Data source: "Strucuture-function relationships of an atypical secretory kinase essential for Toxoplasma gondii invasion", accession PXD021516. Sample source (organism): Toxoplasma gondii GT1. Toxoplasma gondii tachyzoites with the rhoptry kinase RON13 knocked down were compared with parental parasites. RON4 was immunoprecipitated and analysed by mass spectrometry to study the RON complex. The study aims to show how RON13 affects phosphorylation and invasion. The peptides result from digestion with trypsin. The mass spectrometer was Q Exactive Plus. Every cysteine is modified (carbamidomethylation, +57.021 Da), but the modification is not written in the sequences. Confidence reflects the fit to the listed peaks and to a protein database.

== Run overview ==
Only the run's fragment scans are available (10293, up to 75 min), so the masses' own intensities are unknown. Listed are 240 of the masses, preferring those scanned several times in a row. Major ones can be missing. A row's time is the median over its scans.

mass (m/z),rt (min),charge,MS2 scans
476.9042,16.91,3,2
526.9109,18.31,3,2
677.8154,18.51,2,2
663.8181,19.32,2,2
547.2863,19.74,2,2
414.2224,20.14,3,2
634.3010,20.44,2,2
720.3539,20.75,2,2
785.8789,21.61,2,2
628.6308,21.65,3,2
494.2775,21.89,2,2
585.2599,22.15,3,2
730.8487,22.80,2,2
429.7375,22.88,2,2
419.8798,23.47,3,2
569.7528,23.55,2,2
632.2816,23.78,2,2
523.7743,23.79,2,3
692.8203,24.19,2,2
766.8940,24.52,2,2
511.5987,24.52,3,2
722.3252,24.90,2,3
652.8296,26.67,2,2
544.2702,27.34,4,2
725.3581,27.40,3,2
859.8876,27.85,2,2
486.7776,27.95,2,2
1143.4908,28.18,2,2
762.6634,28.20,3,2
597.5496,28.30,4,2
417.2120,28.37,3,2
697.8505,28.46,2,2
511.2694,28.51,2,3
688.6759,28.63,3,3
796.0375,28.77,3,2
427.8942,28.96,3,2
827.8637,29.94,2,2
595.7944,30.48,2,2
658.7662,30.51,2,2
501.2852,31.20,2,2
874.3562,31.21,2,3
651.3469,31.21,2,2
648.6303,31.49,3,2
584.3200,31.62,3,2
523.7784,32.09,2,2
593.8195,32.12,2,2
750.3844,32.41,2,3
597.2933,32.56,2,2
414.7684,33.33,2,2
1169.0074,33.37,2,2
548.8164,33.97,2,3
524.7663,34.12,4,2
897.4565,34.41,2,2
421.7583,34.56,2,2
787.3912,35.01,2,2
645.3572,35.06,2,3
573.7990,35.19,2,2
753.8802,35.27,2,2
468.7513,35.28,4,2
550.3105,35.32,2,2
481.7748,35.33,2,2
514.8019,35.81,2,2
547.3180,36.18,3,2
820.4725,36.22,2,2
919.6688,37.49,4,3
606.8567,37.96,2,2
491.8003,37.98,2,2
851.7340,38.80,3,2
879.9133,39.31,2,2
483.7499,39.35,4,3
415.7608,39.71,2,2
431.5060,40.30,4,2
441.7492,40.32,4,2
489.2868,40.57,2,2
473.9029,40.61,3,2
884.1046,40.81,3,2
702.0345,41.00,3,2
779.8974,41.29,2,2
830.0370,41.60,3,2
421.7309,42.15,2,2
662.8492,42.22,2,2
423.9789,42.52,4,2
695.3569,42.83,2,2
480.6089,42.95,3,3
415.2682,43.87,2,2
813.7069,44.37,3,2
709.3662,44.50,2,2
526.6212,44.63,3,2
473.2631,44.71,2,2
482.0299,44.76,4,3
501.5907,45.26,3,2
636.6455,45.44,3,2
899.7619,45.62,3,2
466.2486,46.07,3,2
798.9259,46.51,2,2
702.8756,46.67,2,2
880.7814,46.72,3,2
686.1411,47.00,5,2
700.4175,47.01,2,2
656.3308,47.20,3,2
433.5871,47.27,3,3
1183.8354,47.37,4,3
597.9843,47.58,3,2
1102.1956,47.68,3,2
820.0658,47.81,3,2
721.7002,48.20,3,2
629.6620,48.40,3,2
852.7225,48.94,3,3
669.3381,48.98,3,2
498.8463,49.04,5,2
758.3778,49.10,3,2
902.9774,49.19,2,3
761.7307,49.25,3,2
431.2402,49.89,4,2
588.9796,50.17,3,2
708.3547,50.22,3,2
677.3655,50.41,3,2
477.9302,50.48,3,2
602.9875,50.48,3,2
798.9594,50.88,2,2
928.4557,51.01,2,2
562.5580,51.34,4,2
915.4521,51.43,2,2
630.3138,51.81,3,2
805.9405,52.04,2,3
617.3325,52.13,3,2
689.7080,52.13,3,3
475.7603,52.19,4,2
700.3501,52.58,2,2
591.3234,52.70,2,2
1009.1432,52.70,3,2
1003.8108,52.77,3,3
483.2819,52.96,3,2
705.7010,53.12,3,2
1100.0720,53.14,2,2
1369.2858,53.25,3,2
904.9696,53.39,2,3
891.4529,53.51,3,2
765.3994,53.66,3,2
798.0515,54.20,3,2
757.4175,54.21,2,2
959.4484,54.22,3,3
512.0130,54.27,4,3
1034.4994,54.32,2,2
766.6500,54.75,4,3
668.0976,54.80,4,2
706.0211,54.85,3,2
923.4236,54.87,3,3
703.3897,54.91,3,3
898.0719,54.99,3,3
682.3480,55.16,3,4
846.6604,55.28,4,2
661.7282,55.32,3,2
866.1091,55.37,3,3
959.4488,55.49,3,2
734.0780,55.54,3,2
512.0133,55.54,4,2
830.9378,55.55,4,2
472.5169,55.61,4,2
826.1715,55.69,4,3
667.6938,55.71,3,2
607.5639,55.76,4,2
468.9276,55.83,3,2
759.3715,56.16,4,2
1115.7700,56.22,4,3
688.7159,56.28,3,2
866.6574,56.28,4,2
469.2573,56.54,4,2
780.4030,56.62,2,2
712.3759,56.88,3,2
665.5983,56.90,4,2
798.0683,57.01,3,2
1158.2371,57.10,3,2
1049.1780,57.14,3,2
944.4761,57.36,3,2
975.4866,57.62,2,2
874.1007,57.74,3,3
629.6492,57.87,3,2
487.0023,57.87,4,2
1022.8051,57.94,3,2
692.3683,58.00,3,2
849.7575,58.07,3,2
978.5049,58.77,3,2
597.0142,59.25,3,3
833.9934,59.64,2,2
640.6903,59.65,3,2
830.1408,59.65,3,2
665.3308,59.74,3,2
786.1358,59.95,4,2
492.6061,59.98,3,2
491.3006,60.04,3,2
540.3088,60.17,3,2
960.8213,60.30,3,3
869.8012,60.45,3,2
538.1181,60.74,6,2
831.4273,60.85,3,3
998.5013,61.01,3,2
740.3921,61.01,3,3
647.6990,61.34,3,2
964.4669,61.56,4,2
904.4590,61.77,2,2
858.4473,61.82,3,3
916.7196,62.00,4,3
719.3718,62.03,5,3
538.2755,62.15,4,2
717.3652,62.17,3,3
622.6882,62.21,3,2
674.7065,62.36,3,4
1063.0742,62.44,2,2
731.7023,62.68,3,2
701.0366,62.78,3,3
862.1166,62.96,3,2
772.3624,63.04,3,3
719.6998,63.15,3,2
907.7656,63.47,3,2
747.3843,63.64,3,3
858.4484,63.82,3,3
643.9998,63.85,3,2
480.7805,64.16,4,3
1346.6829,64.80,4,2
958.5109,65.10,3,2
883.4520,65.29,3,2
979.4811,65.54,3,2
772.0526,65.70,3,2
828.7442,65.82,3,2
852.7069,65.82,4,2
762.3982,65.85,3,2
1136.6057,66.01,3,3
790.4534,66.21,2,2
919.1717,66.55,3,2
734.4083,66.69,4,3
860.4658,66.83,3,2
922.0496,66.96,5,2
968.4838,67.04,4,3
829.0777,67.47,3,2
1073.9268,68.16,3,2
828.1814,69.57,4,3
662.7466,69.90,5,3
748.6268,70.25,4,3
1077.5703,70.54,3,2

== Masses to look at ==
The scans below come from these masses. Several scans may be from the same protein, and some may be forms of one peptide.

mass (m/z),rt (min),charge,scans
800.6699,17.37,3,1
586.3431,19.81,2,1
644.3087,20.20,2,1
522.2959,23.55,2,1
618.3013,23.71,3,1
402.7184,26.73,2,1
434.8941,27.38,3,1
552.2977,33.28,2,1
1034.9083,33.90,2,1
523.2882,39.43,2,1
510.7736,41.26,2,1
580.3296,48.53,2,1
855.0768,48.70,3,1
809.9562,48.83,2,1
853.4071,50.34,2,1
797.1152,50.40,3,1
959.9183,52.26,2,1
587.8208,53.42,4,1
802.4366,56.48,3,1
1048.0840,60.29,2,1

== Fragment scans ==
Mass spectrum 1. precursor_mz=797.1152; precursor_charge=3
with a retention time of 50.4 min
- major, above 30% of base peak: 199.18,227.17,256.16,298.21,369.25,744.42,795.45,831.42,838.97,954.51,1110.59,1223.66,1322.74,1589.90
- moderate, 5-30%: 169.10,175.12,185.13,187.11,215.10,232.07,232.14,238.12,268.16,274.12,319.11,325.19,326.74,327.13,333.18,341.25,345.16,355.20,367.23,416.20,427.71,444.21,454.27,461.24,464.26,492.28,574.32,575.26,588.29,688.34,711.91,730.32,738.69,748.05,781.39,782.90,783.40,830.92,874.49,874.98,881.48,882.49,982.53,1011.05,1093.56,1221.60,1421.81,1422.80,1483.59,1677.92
Candidates:
#1 LIAAICASPAVVLQTHGLLQGEK: 0.99
Peak identities: internal PA (169.10) | internal IA (185.13) | a2 (199.18) | b2 (227.17) | internal CA (232.07) | internal IAA (256.16) | internal PAV (268.16) | internal IC (274.12) | b3 (298.21) | internal CAS (319.11) | y3 (333.18) | a4 (341.25) | internal AIC (345.16) | internal SPAV (355.20) | internal PAVV (367.23) | b4 (369.25) | internal AAIC (416.20) | y4-NH3 (444.21) | y4 (461.24) | y5 (574.32) | y7 (744.42) | y15²⁺ (795.45) | y16²⁺ (838.97) | y17²⁺ (874.49) | y8 (881.48) | y18²⁺ (954.51) | y9 (982.53) | y19²⁺ (1011.05) | y10-NH3 (1093.56) | y10 (1110.59) | y11 (1223.66) | y12 (1322.74) | y13 (1421.81) | y13 iso1 (1422.80) | y15 (1589.90)

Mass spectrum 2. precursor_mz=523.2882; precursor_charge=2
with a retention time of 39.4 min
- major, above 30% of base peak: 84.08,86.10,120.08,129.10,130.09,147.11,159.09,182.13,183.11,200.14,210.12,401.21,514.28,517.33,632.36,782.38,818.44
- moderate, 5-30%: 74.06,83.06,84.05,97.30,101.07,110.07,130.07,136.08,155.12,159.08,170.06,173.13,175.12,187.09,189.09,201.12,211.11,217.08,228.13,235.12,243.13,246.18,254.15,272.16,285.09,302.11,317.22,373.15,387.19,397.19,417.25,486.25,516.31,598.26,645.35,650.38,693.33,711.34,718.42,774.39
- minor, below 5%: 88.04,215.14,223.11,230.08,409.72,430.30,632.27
Candidates:
#1 QVWDSLAVK: 0.99
Peak identities: imm Q-NH3 (84.05) | imm K-NH3 (84.08) | imm L/I (86.10) | imm D (88.04) | a1 (101.07) | y1-H2O (129.10) | y1-NH3 (130.09) | y1 (147.11) | imm W (159.09) | internal SL-CO (173.13) | internal SL-H2O (183.11) | a2 (200.14) | internal SL (201.12) | b2-H2O (210.12) | b2-NH3 (211.11) | b2 (228.13) | y2 (246.18) | internal SLA-H2O (254.15) | internal SLA (272.16) | internal WD (302.11) | y3 (317.22) | internal DSLA (387.19) | b3-NH3 (397.19) | y7-NH3²⁺ (401.21) | y7²⁺ (409.72) | y4 (430.30) | precursor-H2O²⁺ (514.28) | y5 (517.33) | b5-H2O (598.26) | y6 (632.36) | b6-H2O (711.34) | b7-H2O (782.38) | y7 (818.44)

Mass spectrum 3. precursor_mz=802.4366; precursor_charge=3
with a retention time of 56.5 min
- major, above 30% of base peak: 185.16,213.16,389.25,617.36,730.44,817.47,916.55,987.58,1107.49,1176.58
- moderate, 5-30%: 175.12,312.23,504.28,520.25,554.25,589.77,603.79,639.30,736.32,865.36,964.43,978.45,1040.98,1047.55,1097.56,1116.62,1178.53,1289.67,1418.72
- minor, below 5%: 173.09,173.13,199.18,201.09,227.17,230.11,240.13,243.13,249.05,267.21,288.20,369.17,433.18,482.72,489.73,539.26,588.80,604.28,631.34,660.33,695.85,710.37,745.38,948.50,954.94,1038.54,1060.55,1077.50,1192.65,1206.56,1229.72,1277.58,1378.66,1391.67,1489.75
Candidates:
#1 VLVPVAHDSEEIEAVSIIDTLR: 0.99
Peak identities: internal EA-CO (173.09) | y1 (175.12) | a2 (185.16) | internal II-CO (199.18) | internal EA (201.09) | b2 (213.16) | internal II (227.17) | internal EI (243.13) | y2 (288.20) | b3 (312.23) | y3 (389.25) | y4 (504.28) | internal PVAHD (520.25) | b11²⁺ (588.80) | y5 (617.36) | y6 (730.44) | b14²⁺ (745.38) | y7 (817.47) | y8 (916.55) | y9 (987.58) | y19-H2O²⁺ (1038.54) | b10 (1047.55) | y10 (1116.62) | b11 (1176.58) | b12 (1289.67) | b13 (1418.72) | b14 (1489.75)

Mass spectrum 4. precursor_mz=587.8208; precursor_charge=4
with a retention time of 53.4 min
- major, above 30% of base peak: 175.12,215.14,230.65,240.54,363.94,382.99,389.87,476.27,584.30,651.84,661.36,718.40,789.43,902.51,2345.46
Candidates:
#1 QQLHPSVISHGYVLALEDTLK: 0.60
Peak identities: internal TL (215.14) | y4 (476.27) | b11-NH3²⁺ (584.30) | y6 (718.40) | y7 (789.43) | y8 (902.51)

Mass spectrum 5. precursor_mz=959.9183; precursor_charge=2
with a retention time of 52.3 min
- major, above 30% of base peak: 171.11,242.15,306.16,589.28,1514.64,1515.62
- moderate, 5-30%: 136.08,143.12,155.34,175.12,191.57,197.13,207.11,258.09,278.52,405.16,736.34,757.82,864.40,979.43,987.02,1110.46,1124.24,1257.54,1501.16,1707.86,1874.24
Candidates:
#1 AVAYPCFMDQFPADMR: 0.99
Peak identities: imm Y (136.08) | a2 (143.12) | b2 (171.11) | y1 (175.12) | b3 (242.15) | internal PC (258.09) | y2 (306.16) | internal PCF (405.16) | y5 (589.28) | y6 (736.34) | y12²⁺ (757.82) | y7 (864.40) | y8 (979.43) | y9 (1110.46) | y10 (1257.54) | y12 (1514.64)

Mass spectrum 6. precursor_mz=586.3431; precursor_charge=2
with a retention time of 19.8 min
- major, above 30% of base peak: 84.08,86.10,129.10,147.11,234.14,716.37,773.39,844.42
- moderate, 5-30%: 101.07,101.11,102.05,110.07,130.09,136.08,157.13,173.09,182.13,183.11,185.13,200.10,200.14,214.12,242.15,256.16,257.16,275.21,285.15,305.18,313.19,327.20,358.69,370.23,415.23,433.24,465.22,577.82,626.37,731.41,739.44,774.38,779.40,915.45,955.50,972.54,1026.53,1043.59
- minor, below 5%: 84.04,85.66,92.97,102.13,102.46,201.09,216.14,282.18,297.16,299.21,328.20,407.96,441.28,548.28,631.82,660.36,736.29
Candidates:
#1 KAQLANIQASK: 0.99
Peak identities: imm Q-NH3 (84.04) | imm K-NH3 (84.08) | imm L/I (86.10) | imm Q (101.07) | a1 (101.11) | y1-H2O (129.10) | y1-NH3 (130.09) | y1 (147.11) | b2-H2O (182.13) | b2-NH3 (183.11) | b2 (200.14) | y2-H2O (216.14) | y2 (234.14) | y3 (305.18) | internal AQL (313.19) | b3 (328.20) | b7²⁺ (370.23) | y4-H2O (415.23) | y4 (433.24) | b4 (441.28) | precursor-NH3²⁺ (577.82) | b6 (626.37) | y6 (660.36) | y7 (731.41) | b7 (739.44) | y9 (972.54) | y10 (1043.59)
Likely co-fragmented peptide: LAAAAGPAASSGAR (2+), giving b2 (185.13) | b3 (256.16) | b4 (327.20) | y6 (548.28) | y8 (716.37) | y9 (773.39) | y10 (844.42)

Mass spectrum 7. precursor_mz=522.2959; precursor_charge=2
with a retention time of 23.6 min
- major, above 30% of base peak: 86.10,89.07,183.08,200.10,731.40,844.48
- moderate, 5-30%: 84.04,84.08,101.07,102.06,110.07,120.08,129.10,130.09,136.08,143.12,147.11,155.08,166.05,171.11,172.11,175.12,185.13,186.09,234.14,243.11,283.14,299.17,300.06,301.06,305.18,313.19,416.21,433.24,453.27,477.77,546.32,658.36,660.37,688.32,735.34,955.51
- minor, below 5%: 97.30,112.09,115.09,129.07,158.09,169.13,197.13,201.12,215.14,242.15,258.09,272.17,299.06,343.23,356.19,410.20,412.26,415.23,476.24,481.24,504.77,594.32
Against scan 6, the neutral mass is about 128.09 Da lighter. Shared peaks include that scan's y1, y2, y3, y4, y6 and y7. Shifted by that mass: that scan's b3 to 200.10 (b2 here), b4 to 313.19 (b3 here).
Candidates:
#1 AQLANIQASK: 0.99
Peak identities: imm Q-NH3 (84.04) | imm K-NH3 (84.08) | imm L/I (86.10) | imm Q (101.07) | y1-H2O (129.10) | y1-NH3 (130.09) | y1 (147.11) | internal AN-CO (158.09) | a2 (172.11) | b2-NH3 (183.08) | internal LA (185.13) | internal AN (186.09) | b2 (200.10) | y2 (234.14) | internal QL (242.15) | internal LAN (299.17) | y3 (305.18) | b3 (313.19) | internal NIQ (356.19) | internal LANI (412.26) | y4-H2O (415.23) | y4-NH3 (416.21) | y4 (433.24) | y9-H2O²⁺ (477.77) | b5-NH3 (481.24) | y5 (546.32) | b6-NH3 (594.32) | y6 (660.37) | y7 (731.40) | y8 (844.48)

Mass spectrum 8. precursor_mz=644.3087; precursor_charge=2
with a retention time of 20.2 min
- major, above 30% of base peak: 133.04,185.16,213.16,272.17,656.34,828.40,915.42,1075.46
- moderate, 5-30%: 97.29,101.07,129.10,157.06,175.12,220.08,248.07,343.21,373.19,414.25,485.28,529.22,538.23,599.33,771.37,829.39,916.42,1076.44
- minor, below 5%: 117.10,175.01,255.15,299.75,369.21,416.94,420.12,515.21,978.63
Candidates:
#1 LVCSGDGNAAAPR: 0.99
Peak identities: imm C(cam) (133.04) | y1 (175.12) | a2 (185.16) | b2 (213.16) | internal CS-CO (220.08) | internal CS (248.07) | y2-NH3 (255.15) | y2 (272.17) | y3 (343.21) | b3 (373.19) | y4 (414.25) | internal CSGD (420.12) | y5 (485.28) | y11-H2O²⁺ (529.22) | y11²⁺ (538.23) | y6 (599.33) | y7 (656.34) | y8 (771.37) | y9 (828.40) | y10 (915.42) | y11 (1075.46)

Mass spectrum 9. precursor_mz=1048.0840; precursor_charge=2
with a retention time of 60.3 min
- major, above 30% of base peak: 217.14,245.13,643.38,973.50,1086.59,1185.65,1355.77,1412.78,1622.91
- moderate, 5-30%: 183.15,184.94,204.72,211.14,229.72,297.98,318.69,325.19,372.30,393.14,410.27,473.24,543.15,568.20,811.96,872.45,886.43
Candidates:
#1 MLLDPLGGIVLTNDGNAILR: 0.90
Peak identities: internal PL-CO (183.15) | internal PL (211.14) | a2 (217.14) | b2 (245.13) | internal PLGG (325.19) | b4 (473.24) | y6 (643.38) | y16²⁺ (811.96) | y8 (872.45) | y9 (973.50) | y10 (1086.59) | y11 (1185.65) | y13 (1355.77) | y14 (1412.78) | y16 (1622.91)

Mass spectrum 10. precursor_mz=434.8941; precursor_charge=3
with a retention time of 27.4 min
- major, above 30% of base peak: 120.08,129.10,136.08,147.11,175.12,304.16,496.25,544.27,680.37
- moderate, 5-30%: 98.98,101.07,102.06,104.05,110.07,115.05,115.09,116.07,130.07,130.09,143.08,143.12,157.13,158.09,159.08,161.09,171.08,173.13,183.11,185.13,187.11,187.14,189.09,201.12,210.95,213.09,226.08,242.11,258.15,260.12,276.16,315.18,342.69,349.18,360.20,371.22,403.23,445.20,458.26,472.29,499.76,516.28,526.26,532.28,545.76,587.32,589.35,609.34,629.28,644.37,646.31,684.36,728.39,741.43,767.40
Candidates:
#1 GGSKDVLNEVER: 0.99
Peak identities: imm E (102.06) | b2 (115.05) | y1-NH3 (158.09) | y1 (175.12) | y2 (304.16) | y3 (403.23) | b5 (445.20) | a6 (516.28) | b6-H2O (526.26) | y4 (532.28) | b6 (544.27) | y5-NH3 (629.28) | y5 (646.31)

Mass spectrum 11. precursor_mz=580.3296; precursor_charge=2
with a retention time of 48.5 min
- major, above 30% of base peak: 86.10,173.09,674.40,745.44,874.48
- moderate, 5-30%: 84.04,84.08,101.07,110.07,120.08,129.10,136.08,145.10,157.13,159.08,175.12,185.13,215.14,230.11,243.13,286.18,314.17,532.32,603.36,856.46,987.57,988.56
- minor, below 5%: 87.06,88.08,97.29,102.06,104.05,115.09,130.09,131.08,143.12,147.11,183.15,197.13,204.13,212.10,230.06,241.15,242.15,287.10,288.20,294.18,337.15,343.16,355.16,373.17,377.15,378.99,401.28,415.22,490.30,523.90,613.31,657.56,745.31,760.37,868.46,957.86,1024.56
Candidates:
#1 TAIEAAAMLLR: 0.99
Peak identities: imm E-H2O (84.04) | imm L/I (86.10) | imm E (102.06) | imm M (104.05) | a2 (145.10) | internal AI-CO (157.13) | b2 (173.09) | y1 (175.12) | internal AI (185.13) | internal IE-CO (215.14) | internal IE (243.13) | b3 (286.18) | y2 (288.20) | internal AIE (314.17) | internal EAAA (343.16) | y3 (401.28) | b4 (415.22) | y4 (532.32) | y5 (603.36) | y6 (674.40) | y7 (745.44) | y8-H2O (856.46) | y8 (874.48) | y9 (987.57)

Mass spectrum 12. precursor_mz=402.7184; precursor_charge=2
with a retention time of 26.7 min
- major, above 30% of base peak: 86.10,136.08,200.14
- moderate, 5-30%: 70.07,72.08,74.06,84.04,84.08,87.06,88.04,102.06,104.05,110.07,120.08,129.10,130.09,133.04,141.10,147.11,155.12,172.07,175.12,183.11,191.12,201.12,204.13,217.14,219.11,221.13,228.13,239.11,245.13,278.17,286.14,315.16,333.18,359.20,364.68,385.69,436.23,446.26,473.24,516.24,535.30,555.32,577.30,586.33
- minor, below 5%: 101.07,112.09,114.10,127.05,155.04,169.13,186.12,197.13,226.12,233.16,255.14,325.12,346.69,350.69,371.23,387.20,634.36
Candidates:
#1 NIMLEGK: 0.99
Peak identities: imm E-H2O (84.04) | imm K-NH3 (84.08) | imm L/I (86.10) | a1 (87.06) | imm E (102.06) | imm M (104.05) | y1-H2O (129.10) | y1-NH3 (130.09) | y1 (147.11) | y2-H2O (186.12) | a2 (200.14) | y2 (204.13) | b2 (228.13) | y3-H2O (315.16) | y3 (333.18) | y4 (446.26) | y5 (577.30)

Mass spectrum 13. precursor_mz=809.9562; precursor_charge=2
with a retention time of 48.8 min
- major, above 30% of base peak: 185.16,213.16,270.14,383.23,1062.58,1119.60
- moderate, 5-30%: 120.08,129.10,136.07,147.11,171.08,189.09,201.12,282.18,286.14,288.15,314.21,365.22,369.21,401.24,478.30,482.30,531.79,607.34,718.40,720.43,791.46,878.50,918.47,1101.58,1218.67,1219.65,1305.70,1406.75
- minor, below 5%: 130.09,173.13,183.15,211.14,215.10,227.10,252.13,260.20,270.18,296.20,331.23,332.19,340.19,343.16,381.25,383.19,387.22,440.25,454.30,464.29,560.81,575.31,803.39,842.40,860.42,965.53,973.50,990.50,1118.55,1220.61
Candidates:
#1 IVTSVGPSSAIEFALK: 0.99
Peak identities: imm F (120.08) | y1-H2O (129.10) | y1-NH3 (130.09) | y1 (147.11) | internal TS-H2O (171.08) | internal VT-CO (173.13) | a2 (185.16) | internal TS (189.09) | internal VT (201.12) | b2 (213.16) | y2 (260.20) | internal VTS-H2O (270.14) | internal VTS (288.15) | b3-H2O (296.20) | b3 (314.21) | y3 (331.23) | internal PSSA (343.16) | b4-H2O (383.23) | internal VTSV (387.22) | b4 (401.24) | y4 (478.30) | b5-H2O (482.30) | y10²⁺ (531.79) | y5 (607.34) | y6 (720.43) | y7 (791.46) | y8 (878.50) | y9 (965.53) | y10 (1062.58) | y11-H2O (1101.58) | y11 (1119.60) | y12 (1218.67) | y13 (1305.70) | y14 (1406.75)

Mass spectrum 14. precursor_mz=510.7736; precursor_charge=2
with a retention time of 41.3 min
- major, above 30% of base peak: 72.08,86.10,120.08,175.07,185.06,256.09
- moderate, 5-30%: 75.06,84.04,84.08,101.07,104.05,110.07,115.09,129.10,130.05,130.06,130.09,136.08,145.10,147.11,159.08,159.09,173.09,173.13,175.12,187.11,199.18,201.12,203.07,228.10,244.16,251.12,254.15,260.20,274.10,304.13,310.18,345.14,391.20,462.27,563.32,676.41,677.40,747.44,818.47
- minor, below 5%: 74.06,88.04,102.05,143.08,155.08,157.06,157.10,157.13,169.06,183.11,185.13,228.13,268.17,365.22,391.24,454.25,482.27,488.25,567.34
Candidates:
#1 DSAALTAMLK: 0.99
Peak identities: imm T (74.06) | imm K-NH3 (84.08) | imm L/I (86.10) | a1 (88.04) | imm M (104.05) | internal AA-CO (115.09) | y1-H2O (129.10) | y1-NH3 (130.09) | internal AA (143.08) | internal TA-CO (145.10) | y1 (147.11) | internal TA-H2O (155.08) | internal AL-CO (157.13) | internal SA (159.08) | internal TA (173.09) | a2 (175.07) | b2-H2O (185.06) | internal AL (185.13) | b2 (203.07) | b3-H2O (256.09) | y2 (260.20) | b3 (274.10) | internal TAM (304.13) | b4 (345.14) | y7-H2O²⁺ (365.22) | y3 (391.24) | y4 (462.27) | y5 (563.32) | y6 (676.41) | y7 (747.44) | y8 (818.47)

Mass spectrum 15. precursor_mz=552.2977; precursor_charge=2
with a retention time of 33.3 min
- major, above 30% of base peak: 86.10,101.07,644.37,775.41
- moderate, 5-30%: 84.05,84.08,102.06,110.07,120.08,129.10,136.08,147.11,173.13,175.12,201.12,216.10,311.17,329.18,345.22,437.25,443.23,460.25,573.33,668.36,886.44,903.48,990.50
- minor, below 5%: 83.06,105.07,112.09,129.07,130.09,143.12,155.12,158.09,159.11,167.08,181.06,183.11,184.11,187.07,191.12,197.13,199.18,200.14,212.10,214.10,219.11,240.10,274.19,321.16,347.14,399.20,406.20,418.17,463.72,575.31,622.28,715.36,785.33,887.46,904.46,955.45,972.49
Candidates:
#1 ISQMAIDAVR: 0.99
Peak identities: imm Q-NH3 (84.05) | imm L/I (86.10) | imm Q (101.07) | imm R-NH3 (112.09) | y1-NH3 (158.09) | a2 (173.13) | y1 (175.12) | b2-H2O (183.11) | internal DA (187.07) | b2 (201.12) | internal SQ (216.10) | y2 (274.19) | b3-H2O (311.17) | b3 (329.18) | y3 (345.22) | internal SQM (347.14) | internal SQMA (418.17) | y8-H2O²⁺ (443.23) | y4 (460.25) | y5 (573.33) | y6 (644.37) | y7 (775.41) | y8-NH3 (886.44) | y8 (903.48) | y9-H2O (972.49) | y9 (990.50)

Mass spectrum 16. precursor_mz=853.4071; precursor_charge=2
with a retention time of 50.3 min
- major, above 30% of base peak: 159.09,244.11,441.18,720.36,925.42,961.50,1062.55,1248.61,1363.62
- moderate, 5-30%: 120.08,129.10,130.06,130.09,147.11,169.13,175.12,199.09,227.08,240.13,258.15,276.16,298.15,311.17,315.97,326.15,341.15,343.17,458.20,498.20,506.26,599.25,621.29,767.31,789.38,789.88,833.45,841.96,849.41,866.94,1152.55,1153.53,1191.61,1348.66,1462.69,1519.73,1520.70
Candidates:
#1 WGVDGETGAIVDMVEK: 0.99
Peak identities: y1-H2O (129.10) | y1-NH3 (130.09) | y1 (147.11) | imm W (159.09) | b2 (244.11) | y2-H2O (258.15) | y2 (276.16) | b3 (343.17) | b4 (458.20) | y4 (506.26) | y5 (621.29) | y6 (720.36) | y7 (833.45) | y9 (961.50) | y10 (1062.55) | y11 (1191.61) | y12 (1248.61) | y13 (1363.62) | y14 (1462.69) | y15 (1519.73)

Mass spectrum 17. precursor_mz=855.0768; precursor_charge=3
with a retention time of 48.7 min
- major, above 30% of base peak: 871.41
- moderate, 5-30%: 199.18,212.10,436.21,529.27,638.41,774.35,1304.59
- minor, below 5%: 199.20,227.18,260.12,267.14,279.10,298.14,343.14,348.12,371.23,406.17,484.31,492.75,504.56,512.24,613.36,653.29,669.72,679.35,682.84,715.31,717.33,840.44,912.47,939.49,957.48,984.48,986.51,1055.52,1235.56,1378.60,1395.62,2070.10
Candidates:
#1 LISAVENETYDCIAIPGGMPGAER: 0.99
Peak identities: a2 (199.18) | internal PGG (212.10) | b2 (227.18) | internal YD (279.10) | internal PGGM (343.14) | internal ISAV (371.23) | y9²⁺ (436.21) | b5 (484.31) | y10²⁺ (492.75) | y5-NH3 (512.24) | y5 (529.27) | b6 (613.36) | y7 (717.33) | y8 (774.35) | y9 (871.41) | b9-H2O (939.49) | b9 (957.48) | y10 (984.48) | y11 (1055.52) | b11 (1235.56) | b12-NH3 (1378.60) | b12 (1395.62)

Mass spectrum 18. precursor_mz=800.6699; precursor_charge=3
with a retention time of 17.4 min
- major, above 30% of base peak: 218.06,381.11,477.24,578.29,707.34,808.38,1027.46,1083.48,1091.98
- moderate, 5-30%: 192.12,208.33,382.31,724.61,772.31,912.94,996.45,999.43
Candidates:
#1 GCEGGDSGRGPESASSTTETGSASR: 0.90
Peak identities: b2 (218.06) | y5 (477.24) | y6 (578.29) | y7 (707.34) | y8 (808.38) | y10 (996.45) | y22²⁺ (1027.46) | y11 (1083.48) | y23²⁺ (1091.98)

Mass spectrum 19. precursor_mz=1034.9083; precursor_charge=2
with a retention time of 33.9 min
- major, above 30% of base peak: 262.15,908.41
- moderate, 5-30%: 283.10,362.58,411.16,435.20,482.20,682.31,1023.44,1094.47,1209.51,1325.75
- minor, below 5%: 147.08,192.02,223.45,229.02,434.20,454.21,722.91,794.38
Candidates:
#1 EGGGAGADNMDADPETFGDSR: 0.90
Peak identities: y2 (262.15) | b4-H2O (283.10) | b6-H2O (411.16) | y4 (434.20) | b7-H2O (482.20) | y6 (682.31) | y8 (908.41) | y9 (1023.44) | y10 (1094.47) | y11 (1209.51)

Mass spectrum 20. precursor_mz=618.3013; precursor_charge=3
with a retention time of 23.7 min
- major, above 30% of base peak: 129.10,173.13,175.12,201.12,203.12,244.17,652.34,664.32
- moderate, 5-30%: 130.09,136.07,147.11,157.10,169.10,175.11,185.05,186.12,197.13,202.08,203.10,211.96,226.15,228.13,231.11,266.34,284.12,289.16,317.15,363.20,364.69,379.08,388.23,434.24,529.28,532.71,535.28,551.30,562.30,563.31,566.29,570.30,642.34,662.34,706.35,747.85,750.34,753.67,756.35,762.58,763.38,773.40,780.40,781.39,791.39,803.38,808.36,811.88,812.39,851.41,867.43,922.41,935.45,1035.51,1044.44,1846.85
Candidates:
#1 MVKPGESQESQTYVNR: 0.99
Peak identities: imm Y (136.07) | y1 (175.12) | a2 (203.12) | b2 (231.11) | internal PGE (284.12) | y2 (289.16) | internal SQT (317.15) | y3 (388.23) | y4 (551.30) | y5 (652.34) | y13²⁺ (747.85) | y6-NH3 (763.38) | y6 (780.40) | y14-NH3²⁺ (803.38) | y14²⁺ (811.88) | y7 (867.43)

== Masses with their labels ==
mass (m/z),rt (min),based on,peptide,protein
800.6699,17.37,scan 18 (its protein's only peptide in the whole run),GCEGGDSGRGPESASSTTETGSASR,Uncharacterized protein (S7UXB1) (rests on one peptide)
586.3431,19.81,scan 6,KAQLANIQASK,T-complex protein 1 subunit gamma (A0A125YIY0)
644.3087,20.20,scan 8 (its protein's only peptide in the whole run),LVCSGDGNAAAPR,SAG-related sequence SRS19F (S7VPV0) (rests on one peptide)
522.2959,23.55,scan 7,AQLANIQASK,T-complex protein 1 subunit gamma (A0A125YIY0)
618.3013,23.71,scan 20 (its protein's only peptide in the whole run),MVKPGESQESQTYVNR,Uncharacterized protein (A0A125YZQ4) (rests on one peptide)
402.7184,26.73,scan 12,NIMLEGK,T-complex protein 1 subunit gamma (A0A125YIY0)
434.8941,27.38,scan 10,GGSKDVLNEVER,T-complex protein 1 subunit gamma (A0A125YIY0)
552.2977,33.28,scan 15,ISQMAIDAVR,T-complex protein 1 subunit gamma (A0A125YIY0)
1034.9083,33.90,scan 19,EGGGAGADNMDADPETFGDSR,T-complex protein 1 subunit gamma (A0A125YIY0)
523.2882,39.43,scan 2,QVWDSLAVK,T-complex protein 1 subunit gamma (A0A125YIY0)
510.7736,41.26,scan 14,DSAALTAMLK,DJ-1 family protein (A0A125YQ11)
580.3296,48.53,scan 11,TAIEAAAMLLR,T-complex protein 1 subunit gamma (A0A125YIY0)
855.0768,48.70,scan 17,LISAVENETYDCIAIPGGMPGAER,DJ-1 family protein (A0A125YQ11)
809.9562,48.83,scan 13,IVTSVGPSSAIEFALK,DJ-1 family protein (A0A125YQ11)
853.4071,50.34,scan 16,WGVDGETGAIVDMVEK,T-complex protein 1 subunit gamma (A0A125YIY0)
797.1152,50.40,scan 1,LIAAICASPAVVLQTHGLLQGEK,DJ-1 family protein (A0A125YQ11)
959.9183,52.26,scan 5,AVAYPCFMDQFPADMR,DJ-1 family protein (A0A125YQ11)
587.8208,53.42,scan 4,QQLHPSVISHGYVLALEDTLK (uncertain),"T-complex protein 1 subunit gamma (A0A125YIY0), if the peptide is right"
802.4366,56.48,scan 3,VLVPVAHDSEEIEAVSIIDTLR,DJ-1 family protein (A0A125YQ11)
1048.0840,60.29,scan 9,MLLDPLGGIVLTNDGNAILR,T-complex protein 1 subunit gamma (A0A125YIY0)

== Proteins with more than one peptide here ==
- Scans 1, 3, 5, 13, 14 and 17: 6 peptides of DJ-1 family protein (TGGT1_214290, A0A125YQ11). These scans cover residues 76-97, 127-150, 153-162, 170-208 and 219-234 of its 256 residues.
- Scans 2, 6, 7, 9, 10, 11, 12, 15, 16 and 19: 10 peptides of T-complex protein 1 subunit gamma (TGGT1_205440, A0A125YIY0). These scans cover residues 22-32, 50-69, 174-183, 381-392, 403-409, 483-507, 513-523 and 534-554 of its 556 residues. Scan 4 may belong here too.